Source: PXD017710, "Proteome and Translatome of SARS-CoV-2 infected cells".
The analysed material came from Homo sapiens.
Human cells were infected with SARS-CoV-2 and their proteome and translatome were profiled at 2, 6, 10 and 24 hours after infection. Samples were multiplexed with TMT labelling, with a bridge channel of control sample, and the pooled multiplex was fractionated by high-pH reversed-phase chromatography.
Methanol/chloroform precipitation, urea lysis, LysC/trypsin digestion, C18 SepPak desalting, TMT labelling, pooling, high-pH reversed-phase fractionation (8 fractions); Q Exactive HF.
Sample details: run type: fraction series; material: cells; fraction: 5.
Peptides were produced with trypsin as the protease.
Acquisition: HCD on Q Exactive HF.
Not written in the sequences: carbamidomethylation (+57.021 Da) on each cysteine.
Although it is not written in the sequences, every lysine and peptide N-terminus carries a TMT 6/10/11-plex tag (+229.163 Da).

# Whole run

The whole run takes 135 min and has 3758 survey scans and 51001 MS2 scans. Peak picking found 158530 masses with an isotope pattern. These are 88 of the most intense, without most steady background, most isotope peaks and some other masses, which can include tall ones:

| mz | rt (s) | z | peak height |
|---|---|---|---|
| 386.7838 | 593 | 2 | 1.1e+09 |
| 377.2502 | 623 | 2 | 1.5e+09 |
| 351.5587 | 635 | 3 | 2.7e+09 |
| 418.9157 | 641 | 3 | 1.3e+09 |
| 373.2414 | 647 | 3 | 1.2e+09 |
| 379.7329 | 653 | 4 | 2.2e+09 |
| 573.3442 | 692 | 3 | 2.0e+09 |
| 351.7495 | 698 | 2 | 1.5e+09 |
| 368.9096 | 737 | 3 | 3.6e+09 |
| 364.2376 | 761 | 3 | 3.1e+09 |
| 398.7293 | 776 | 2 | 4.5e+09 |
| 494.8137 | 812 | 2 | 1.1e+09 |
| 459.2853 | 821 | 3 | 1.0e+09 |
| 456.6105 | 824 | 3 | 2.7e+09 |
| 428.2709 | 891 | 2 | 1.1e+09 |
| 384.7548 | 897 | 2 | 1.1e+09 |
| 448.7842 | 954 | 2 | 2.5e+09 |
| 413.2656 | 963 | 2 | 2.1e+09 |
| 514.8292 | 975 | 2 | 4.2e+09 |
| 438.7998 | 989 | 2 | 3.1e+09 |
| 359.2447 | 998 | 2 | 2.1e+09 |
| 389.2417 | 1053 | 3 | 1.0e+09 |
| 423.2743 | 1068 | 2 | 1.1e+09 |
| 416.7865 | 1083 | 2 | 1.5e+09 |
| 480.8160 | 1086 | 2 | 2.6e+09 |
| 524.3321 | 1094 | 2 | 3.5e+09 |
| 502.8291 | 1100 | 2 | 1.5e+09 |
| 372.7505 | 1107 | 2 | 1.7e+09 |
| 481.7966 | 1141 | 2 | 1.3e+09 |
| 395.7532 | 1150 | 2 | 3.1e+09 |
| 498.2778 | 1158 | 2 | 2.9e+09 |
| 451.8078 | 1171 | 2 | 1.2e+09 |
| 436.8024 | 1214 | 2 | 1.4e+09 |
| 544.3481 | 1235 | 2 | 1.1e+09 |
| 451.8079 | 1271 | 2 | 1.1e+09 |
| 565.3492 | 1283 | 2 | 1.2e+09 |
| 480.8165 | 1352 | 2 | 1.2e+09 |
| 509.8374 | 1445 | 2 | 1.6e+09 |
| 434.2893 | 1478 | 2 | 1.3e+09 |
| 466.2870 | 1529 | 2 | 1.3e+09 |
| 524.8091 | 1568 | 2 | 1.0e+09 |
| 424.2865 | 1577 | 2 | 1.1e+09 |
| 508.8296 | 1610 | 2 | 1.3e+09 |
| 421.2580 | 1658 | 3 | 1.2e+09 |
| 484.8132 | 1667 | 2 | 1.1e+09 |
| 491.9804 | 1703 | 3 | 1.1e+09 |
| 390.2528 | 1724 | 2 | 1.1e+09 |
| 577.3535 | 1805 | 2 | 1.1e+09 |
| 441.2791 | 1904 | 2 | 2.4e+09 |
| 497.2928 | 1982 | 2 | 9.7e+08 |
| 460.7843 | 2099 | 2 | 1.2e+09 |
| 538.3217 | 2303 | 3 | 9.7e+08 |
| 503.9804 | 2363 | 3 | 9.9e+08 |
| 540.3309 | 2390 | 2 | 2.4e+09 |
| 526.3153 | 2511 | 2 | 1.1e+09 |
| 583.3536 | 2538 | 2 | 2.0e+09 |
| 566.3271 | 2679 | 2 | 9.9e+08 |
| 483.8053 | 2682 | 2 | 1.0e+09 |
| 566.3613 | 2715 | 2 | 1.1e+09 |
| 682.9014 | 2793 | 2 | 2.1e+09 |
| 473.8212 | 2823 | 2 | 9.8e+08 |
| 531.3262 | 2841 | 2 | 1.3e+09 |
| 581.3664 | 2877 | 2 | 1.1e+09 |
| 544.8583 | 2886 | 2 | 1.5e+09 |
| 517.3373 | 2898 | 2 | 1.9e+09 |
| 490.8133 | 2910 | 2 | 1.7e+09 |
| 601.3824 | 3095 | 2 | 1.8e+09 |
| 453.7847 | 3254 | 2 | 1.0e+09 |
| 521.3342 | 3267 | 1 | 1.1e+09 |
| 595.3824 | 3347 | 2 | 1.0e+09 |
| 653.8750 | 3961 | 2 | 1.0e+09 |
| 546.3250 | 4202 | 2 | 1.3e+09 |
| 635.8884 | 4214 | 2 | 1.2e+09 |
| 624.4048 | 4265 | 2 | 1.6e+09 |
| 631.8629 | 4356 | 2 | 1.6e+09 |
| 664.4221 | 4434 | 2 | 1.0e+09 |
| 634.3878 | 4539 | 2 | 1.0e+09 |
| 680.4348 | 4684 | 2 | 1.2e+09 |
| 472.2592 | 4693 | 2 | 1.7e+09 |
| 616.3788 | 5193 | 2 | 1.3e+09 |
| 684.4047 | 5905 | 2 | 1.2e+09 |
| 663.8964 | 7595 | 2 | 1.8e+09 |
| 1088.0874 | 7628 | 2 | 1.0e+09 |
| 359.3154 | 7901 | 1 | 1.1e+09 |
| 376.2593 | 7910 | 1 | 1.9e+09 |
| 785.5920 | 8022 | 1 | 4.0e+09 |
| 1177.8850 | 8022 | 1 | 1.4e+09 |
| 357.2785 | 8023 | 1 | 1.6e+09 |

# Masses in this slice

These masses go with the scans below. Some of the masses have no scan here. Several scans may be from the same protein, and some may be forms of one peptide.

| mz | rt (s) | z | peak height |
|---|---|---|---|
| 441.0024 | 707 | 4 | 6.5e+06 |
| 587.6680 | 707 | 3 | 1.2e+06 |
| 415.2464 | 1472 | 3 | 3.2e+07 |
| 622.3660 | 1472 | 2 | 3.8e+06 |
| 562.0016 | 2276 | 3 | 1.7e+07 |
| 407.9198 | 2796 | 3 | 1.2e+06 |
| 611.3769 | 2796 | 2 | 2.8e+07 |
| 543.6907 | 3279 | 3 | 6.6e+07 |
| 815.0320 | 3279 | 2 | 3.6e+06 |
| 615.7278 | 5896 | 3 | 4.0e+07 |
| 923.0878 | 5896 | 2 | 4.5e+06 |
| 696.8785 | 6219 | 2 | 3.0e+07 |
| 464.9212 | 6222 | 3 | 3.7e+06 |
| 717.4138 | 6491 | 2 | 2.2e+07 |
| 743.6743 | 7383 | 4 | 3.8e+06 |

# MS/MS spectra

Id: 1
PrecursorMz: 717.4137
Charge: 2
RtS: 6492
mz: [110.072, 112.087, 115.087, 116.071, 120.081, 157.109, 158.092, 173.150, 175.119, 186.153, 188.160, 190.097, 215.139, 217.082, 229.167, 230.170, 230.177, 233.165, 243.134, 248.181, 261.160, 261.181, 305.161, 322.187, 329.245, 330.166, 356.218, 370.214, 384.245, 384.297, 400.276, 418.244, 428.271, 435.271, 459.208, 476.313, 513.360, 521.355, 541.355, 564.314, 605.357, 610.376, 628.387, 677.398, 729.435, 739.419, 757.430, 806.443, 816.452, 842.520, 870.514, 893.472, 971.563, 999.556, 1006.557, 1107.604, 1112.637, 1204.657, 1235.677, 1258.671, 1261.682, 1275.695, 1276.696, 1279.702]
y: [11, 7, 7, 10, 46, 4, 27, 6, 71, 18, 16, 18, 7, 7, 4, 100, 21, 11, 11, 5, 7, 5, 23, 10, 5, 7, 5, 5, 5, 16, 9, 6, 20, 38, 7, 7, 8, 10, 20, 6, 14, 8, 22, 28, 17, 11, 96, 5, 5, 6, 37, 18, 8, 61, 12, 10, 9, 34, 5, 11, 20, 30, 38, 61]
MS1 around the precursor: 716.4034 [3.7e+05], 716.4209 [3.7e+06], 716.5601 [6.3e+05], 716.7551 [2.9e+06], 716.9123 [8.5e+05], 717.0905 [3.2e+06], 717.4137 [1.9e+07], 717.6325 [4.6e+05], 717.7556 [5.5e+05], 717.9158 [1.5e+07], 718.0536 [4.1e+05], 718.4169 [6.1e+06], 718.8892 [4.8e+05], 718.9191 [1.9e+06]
Fragment matches: y1 +R (175.12); y2 +F (322.19); y3 +L (435.27); y4 +E (564.31); y5 +I (677.40); y6 +E (806.44); y7 +S (893.47); y8 +L (1006.56); y9 +T (1107.60); b2 +PT (428.27); b3 +L (541.36); b4 +S (628.39); b5 +E (757.43); b6 +I (870.51); b7 +E (999.56); b8 +L (1112.64); y1-H2O (157.11); y1-NH3 (158.09); y2-NH3 (305.16); y3-NH3 (418.24); b4-H2O (610.38); b5-H2O (739.42); a2 (400.28); a3 (513.36); a5 (729.44); a6 (842.52); a7 (971.56); TL internal (215.14); SE internal (217.08); LF-CO internal (233.17); EI internal (243.13); LF internal (261.16); LSE internal (330.17); IEL internal (356.22); SEIE internal (459.21); immonium R-NH3 (112.09); immonium F (120.08); tag ion (230.17)
Best match: PTLSEIELFR (99%)

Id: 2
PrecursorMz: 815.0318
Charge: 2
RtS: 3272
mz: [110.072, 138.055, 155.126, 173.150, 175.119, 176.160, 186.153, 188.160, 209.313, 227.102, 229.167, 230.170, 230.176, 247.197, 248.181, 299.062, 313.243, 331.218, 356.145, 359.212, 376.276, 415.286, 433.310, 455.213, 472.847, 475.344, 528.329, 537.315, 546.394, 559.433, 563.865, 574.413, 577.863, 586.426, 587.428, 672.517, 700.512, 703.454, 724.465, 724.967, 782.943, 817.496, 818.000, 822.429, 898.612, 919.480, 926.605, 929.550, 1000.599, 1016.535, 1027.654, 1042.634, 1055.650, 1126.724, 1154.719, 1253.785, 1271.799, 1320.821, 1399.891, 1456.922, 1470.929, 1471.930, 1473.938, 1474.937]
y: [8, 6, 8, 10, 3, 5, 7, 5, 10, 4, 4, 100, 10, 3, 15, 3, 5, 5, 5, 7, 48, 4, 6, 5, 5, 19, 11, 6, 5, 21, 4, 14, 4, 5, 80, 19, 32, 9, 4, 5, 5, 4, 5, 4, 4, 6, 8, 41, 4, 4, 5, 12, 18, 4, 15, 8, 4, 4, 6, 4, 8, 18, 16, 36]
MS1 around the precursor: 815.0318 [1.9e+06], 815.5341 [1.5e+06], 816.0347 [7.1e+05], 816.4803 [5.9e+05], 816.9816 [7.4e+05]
Fragment matches: y1 +K (376.28); y2 +V (475.34); y3 +V (574.41); y4 +E (703.45); y6 +PE (929.55); y7 +L (1042.63); b1 +K (587.43); b2 +L (700.51); b4 +PE (926.61); b5 +E (1055.65); b5^2 (528.33); b6 +V (1154.72); b6^2 (577.86); b7 +V (1253.79); a1 (559.43); a2 (672.52); a4 (898.61); a5 (1027.65); a6 (1126.72); PE internal (227.10); PEE internal (356.15); PEEV internal (455.21); tag ion (230.17)
Best match: KLPEEVVK (99%)

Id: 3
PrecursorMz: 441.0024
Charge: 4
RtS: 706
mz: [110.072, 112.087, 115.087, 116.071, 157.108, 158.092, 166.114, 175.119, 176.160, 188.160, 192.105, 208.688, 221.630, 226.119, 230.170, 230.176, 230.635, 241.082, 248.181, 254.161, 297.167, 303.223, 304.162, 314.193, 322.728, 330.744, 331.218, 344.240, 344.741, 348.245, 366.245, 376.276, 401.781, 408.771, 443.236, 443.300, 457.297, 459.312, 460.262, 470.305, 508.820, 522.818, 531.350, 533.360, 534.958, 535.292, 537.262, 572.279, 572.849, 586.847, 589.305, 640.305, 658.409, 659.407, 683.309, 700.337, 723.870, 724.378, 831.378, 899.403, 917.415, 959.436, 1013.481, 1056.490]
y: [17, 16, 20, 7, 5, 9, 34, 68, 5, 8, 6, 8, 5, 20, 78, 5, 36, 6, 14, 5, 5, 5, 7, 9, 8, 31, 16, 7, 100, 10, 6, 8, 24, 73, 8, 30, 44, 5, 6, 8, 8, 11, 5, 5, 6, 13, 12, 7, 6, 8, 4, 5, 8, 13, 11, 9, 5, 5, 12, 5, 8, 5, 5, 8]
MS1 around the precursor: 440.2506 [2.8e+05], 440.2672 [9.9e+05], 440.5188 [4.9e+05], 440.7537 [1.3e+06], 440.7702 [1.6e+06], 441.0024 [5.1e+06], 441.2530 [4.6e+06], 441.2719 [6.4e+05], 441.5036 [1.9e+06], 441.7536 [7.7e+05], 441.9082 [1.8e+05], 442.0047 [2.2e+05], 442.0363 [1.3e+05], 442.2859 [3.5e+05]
Fragment matches: y1 +R (175.12); y2^2 +R (166.11); y3 +E (460.26); y3^2 (230.64); y4 +E (589.31); y8^2 (537.26); b1 +T (331.22); b2^2 +K (344.74); b4^2 +PQ (457.30); b5^2 +M (522.82); b6^2 +Q (586.85); y1-H2O (157.11); y1-NH3 (158.09); y2-NH3 (314.19); y3-NH3 (443.24); y3-H2O^2 (221.63); y4-NH3 (572.28); y5-NH3 (700.34); y6-NH3 (831.38); y7-NH3 (959.44); y8-NH3 (1056.49); a1 (303.22); PQ internal (226.12); immonium R-NH3 (112.09); tag ion (230.17)
Best match: TKPQMQEERR (99%)

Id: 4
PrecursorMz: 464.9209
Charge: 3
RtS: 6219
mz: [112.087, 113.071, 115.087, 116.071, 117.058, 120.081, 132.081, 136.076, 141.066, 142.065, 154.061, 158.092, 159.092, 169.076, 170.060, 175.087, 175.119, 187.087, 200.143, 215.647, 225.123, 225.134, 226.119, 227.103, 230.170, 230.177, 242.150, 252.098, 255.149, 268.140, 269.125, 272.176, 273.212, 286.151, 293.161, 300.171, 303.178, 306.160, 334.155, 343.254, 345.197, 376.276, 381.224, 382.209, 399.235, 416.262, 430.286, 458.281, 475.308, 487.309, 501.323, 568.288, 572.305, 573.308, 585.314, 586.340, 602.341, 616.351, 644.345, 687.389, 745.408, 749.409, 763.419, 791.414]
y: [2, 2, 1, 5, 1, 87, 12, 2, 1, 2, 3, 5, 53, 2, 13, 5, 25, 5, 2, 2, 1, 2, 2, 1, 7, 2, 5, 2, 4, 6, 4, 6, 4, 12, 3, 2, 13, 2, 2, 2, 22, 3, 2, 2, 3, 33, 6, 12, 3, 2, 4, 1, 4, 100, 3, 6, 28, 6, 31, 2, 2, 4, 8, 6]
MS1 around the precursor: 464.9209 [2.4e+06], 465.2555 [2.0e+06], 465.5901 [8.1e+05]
Fragment matches: y1 +R (175.12); y2 +Q (303.18); y3 +L (416.26); y4 +W (602.34); y5 +F (749.41); b1 +D (345.20); b2 +I (458.28); b3 +D (573.31); b4 +A (644.35); b5 +F (791.41); y1-NH3 (158.09); y2-NH3 (286.15); y3-NH3 (399.24); y4-NH3 (585.31); y4-NH3^2 (293.16); a2 (430.29); a4 (616.35); a5 (763.42); LQ internal (242.15); WL-CO internal (272.18); WL internal (300.17); FW-CO internal (306.16); FW internal (334.16); immonium R-NH3 (112.09); immonium F (120.08); immonium W (159.09); tag ion (230.17)
Best match: DIDAFWLQR (99%)

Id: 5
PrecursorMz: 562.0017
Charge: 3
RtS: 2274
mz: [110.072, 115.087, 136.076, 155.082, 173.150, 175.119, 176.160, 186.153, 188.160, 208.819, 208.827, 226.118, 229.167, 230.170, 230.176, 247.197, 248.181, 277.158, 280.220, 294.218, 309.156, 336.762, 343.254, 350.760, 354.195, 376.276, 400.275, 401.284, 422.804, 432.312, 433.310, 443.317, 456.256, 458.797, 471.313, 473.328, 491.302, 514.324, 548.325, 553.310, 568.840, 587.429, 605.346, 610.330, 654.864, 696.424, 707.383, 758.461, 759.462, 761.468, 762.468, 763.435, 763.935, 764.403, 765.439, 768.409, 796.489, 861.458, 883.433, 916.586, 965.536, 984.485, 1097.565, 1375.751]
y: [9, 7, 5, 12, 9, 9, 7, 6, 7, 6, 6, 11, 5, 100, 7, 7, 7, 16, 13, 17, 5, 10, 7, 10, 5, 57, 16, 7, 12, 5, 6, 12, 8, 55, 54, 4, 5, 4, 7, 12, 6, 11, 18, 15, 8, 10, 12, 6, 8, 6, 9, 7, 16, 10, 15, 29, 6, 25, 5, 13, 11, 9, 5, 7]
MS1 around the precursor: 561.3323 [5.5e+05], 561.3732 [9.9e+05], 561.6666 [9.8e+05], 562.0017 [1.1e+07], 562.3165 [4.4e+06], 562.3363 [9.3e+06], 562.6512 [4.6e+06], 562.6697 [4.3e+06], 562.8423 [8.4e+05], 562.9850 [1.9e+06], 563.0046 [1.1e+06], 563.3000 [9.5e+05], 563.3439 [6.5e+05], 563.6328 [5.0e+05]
Fragment matches: y1 +K (376.28); y2 +D (491.30); y3 +G (548.33); y4 +G (605.35); y5 +Y (768.41); y6 +D (883.43); y7 +T (984.49); y8 +I (1097.57); b1 +K (587.43); b1^2 (294.22); b2^2 +I (350.76); b3^2 +T (401.28); b4 +D (916.59); b4^2 (458.80); b6^2 +YG (568.84); b8^2 +GD (654.86); immonium Y (136.08); tag ion (230.17)
Best match: KITDYGGDK (99%)

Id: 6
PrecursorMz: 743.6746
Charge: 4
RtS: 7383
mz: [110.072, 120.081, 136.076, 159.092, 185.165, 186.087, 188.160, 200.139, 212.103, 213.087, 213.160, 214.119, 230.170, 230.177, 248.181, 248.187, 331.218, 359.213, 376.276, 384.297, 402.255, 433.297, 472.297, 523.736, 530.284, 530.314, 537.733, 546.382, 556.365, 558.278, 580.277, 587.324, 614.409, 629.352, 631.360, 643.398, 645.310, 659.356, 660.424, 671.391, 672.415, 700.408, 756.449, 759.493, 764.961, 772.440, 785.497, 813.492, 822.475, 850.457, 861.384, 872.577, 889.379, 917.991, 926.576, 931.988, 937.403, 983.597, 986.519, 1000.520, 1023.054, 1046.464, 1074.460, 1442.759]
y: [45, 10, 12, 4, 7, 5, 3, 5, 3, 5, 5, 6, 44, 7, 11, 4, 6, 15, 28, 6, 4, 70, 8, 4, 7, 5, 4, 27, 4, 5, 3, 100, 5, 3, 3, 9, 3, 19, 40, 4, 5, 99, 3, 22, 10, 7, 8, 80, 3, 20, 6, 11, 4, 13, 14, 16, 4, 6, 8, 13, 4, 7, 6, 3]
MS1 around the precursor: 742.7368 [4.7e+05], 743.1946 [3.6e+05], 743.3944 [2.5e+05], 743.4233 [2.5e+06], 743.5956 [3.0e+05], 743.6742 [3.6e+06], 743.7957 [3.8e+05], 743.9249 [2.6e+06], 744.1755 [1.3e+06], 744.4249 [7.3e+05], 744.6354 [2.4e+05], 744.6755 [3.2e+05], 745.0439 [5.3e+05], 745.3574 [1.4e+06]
Fragment matches: y1 +K (376.28); y2 +G (433.30); y3 +L (546.38); y4 +N (660.42); y5 +V (759.49); y6 +L (872.58); y11^2 (764.96); y12^2 +D (822.48); y16^2 (1023.05); b1 +E (359.21); b2 +I (472.30); b3 +D (587.32); b4 +L (700.41); b5 +L (813.49); b6 +L (926.58); b7 +G (983.60); b11 (1442.76); b13^2 +TR (850.46); b14^2 +Y (931.99); b15^2 +H (1000.52); y4-NH3 (643.40); y11-NH3^2 (756.45); a1 (331.22); a4 (672.42); a5 (785.50); VL-CO internal (185.17); GQ internal (186.09); VL internal (213.16); VN internal (214.12); TRYH internal (558.28); immonium H (110.07); immonium Y (136.08); tag ion (230.17)
Best match: EIDLLLGQTDDTRYHVLVNLGK at M+1 (99%)

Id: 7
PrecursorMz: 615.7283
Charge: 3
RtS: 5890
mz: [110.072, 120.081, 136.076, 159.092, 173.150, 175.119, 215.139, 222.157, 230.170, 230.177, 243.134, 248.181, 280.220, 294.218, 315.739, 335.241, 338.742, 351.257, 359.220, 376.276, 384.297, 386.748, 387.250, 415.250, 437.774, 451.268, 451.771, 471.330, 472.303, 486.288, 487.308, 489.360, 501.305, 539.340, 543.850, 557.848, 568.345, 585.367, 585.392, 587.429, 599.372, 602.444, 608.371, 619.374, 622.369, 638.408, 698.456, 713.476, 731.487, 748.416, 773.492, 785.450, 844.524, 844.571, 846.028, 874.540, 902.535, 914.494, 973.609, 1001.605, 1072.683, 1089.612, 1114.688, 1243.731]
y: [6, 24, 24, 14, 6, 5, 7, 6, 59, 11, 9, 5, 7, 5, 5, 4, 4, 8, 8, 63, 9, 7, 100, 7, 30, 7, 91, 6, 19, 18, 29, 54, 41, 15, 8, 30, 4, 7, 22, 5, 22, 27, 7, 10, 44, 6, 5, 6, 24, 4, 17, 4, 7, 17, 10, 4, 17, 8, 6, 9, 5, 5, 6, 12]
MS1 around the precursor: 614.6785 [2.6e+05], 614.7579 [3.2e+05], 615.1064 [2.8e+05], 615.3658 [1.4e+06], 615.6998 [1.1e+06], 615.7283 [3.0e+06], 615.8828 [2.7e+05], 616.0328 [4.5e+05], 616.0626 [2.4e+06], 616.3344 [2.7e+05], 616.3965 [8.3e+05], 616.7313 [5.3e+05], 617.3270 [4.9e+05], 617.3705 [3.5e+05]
Fragment matches: y1 +K (376.28); y2 +L (489.36); y3 +I (602.44); y4 +E (731.49); y5 +L (844.57); y7 +EV (1072.68); b1 +K (587.43); b1^2 (294.22); b3 +AD (773.49); b3^2 (387.25); b4 +E (902.54); b4^2 (451.77); b5 +V (1001.61); b5^2 (501.31); b6 +L (1114.69); b6^2 (557.85); b7 +E (1243.73); b7^2 (622.37); y4-H2O (713.48); a4 (874.54); a5 (973.61); LE-CO internal (215.14); LE internal (243.13); tag ion (230.17)
Best match: KADEVLEILK (99%)

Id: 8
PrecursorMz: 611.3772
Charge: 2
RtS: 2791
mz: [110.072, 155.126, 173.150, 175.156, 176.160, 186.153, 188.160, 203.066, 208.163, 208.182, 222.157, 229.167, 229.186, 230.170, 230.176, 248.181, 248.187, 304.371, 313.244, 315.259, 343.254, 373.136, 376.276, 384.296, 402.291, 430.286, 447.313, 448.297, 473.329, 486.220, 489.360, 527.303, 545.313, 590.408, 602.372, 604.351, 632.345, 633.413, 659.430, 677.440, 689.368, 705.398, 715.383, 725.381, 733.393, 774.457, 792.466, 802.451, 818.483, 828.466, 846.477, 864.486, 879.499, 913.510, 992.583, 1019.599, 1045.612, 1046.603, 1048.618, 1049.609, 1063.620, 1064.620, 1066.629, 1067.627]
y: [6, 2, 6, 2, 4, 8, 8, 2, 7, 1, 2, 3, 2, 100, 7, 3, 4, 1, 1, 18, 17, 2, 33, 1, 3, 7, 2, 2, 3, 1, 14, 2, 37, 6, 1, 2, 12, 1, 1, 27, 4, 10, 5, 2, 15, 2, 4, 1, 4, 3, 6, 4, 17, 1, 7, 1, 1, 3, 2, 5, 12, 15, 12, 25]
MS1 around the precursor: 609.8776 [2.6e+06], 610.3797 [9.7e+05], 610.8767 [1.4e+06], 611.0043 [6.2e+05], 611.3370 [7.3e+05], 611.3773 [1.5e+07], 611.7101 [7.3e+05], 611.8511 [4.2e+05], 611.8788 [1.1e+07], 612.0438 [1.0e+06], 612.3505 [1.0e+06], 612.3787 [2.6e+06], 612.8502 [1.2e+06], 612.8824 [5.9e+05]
Fragment matches: y1 +K (376.28); y2 +L (489.36); y3 +T (590.41); y4 +S (677.44); y5 +D (792.47); y6 +S (879.50); b1 +L (343.25); b2 +S (430.29); b3 +D (545.31); b4 +S (632.35); b5 +T (733.39); b6 +L (846.48); y4-H2O (659.43); y5-H2O (774.46); b3-H2O (527.30); b5-H2O (715.38); b6-H2O (828.47); a1 (315.26); a2 (402.29); a4 (604.35); a5 (705.40); a6 (818.48); precursor-H2O^2 (602.37); SD internal (203.07); tag ion (230.17)
Best match: LSDSTLK (98%)

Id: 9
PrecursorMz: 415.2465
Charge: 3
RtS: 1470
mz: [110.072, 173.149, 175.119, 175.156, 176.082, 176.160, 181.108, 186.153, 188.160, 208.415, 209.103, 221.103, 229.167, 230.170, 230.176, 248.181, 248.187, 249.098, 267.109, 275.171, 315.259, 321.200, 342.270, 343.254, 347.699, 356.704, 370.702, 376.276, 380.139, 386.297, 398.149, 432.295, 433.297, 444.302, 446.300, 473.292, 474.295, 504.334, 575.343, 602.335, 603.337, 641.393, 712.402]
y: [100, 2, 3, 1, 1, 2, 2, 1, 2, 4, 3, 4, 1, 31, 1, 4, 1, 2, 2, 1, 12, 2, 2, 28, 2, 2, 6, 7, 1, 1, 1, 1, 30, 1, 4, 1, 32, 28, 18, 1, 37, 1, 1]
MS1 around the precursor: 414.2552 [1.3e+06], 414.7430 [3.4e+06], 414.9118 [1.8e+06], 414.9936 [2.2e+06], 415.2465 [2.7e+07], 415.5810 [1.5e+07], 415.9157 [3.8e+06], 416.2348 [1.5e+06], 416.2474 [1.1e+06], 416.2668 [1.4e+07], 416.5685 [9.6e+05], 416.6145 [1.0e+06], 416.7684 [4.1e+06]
Fragment matches: y1 +K (376.28); y2 +G (433.30); y3 +A (504.33); y4 +H (641.39); y4^2 (321.20); b1 +I (343.25); b2 +M (474.30); b3 +E (603.34); b4^2 +H (370.70); a1 (315.26); a2 (446.30); a3 (575.34); HA-CO internal (181.11); HA internal (209.10); EH-H2O internal (249.10); EH internal (267.11); MEH-H2O internal (380.14); MEH internal (398.15); immonium H (110.07); tag ion (230.17)
Best match: IMEHAGK (99%)

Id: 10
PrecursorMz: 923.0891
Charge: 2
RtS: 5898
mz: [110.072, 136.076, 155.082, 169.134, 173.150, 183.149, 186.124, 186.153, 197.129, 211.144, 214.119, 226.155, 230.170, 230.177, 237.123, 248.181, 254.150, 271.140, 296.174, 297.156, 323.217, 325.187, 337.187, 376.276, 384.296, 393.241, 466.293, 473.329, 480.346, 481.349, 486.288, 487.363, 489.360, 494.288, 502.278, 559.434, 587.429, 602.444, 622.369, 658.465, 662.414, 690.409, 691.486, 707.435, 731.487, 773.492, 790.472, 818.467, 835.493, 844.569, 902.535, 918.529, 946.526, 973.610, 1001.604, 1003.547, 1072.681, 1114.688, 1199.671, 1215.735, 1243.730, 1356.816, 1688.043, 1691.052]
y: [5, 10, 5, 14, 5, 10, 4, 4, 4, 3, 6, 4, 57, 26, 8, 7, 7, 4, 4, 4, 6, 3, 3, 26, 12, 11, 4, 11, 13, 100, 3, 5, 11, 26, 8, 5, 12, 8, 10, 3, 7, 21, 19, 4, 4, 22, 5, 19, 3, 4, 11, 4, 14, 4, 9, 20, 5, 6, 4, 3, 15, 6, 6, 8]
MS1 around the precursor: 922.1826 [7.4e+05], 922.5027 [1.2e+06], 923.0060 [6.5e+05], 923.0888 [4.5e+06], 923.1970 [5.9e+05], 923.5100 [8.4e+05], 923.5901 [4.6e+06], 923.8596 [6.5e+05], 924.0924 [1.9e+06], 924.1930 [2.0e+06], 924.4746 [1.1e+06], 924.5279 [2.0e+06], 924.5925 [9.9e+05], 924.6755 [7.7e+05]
Same neutral mass as scan 7, in a different charge state and at about the same time. The peaks in common include that scan's b7, b7^2, y1, y2, y3, y4, y5 and y7.
Fragment matches: y1 +K (376.28); y2 +L (489.36); y3 +I (602.44); y4 +E (731.49); y5 +L (844.57); y7 +EV (1072.68); b1 +K (587.43); b2 +A (658.47); b3 +D (773.49); b4 +E (902.54); b5 +V (1001.60); b6 +L (1114.69); b7 +E (1243.73); b7^2 (622.37); b8 +I (1356.82); a1 (559.43); a5 (973.61); a7 (1215.74); tag ion (230.17)
Best match: KADEVLEILK (99%)

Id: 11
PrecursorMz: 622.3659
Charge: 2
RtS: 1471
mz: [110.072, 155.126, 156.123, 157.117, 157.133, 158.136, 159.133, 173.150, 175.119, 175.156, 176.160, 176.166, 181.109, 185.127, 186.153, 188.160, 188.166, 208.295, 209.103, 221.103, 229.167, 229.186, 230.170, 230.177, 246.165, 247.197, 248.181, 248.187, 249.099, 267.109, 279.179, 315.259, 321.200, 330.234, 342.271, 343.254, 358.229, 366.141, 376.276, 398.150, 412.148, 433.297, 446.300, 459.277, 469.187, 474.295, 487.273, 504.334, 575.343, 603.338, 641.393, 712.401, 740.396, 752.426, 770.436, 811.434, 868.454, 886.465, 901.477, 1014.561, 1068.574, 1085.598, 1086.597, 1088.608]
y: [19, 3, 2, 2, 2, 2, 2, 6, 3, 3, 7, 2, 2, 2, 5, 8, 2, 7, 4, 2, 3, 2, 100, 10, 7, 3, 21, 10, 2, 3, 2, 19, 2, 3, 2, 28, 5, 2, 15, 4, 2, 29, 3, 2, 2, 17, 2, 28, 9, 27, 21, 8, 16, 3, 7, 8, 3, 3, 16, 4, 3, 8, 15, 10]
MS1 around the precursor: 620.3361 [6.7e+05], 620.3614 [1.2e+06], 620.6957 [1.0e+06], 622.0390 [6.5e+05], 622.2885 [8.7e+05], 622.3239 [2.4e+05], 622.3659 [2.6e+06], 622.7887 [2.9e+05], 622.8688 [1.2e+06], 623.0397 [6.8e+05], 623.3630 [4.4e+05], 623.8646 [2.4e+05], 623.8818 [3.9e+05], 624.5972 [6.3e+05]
Same neutral mass as scan 9, in a different charge state and at about the same time. The peaks in common include scan 9's b1, b2, b3, y1, y2, y3, y4 and y4^2.
Fragment matches: y1 +K (376.28); y2 +G (433.30); y3 +A (504.33); y4 +H (641.39); y4^2 (321.20); y5 +E (770.44); y6 +M (901.48); b1 +I (343.25); b2 +M (474.30); b3 +E (603.34); b4 +H (740.40); b5 +A (811.43); b6 +G (868.45); y5-H2O (752.43); a1 (315.26); a2 (446.30); a3 (575.34); a4 (712.40); HA-CO internal (181.11); HA internal (209.10); EH-H2O internal (249.10); EH internal (267.11); MEH internal (398.15); MEHA internal (469.19); immonium H (110.07); tag ion (230.17)
Best match: IMEHAGK (99%)

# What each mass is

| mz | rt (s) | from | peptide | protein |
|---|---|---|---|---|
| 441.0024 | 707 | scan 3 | TKPQMQEERR | SNRNP200 |
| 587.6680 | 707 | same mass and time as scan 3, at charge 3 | TKPQMQEERR | SNRNP200 |
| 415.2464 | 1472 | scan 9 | IMEHAGK | SNRNP200 |
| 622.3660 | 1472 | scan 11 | IMEHAGK | SNRNP200 |
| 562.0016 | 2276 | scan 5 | KITDYGGDK | SNRNP200 |
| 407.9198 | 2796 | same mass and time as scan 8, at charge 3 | LSDSTLK | SNRNP200 (or a close relative) |
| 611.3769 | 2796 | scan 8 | LSDSTLK | SNRNP200 (or a close relative) |
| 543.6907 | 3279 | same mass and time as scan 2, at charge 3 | KLPEEVVK | SNRNP200 |
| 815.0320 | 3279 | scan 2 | KLPEEVVK | SNRNP200 |
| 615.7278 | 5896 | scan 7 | KADEVLEILK | SNRNP200 |
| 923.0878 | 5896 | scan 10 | KADEVLEILK | SNRNP200 |
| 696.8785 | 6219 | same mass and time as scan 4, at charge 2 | DIDAFWLQR | SNRNP200 |
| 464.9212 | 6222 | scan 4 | DIDAFWLQR | SNRNP200 |
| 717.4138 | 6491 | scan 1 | PTLSEIELFR | SNRNP200 |
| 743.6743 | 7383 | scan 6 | EIDLLLGQTDDTRYHVLVNLGK at M+1 | SNRNP200 |

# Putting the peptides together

- Scans 1, 2, 3, 4, 5, 6, 7, 8, 9, 10 and 11: 9 peptides of U5 small nuclear ribonucleoprotein 200 kDa helicase (SNRNP200, O75643). These scans cover residues 59-68, 156-186, 262-270, 285-294, 712-718, 1007-1016, 1134-1141 and 1604-1610 of its 2136 residues. 1 of the peptides could also come from a close relative.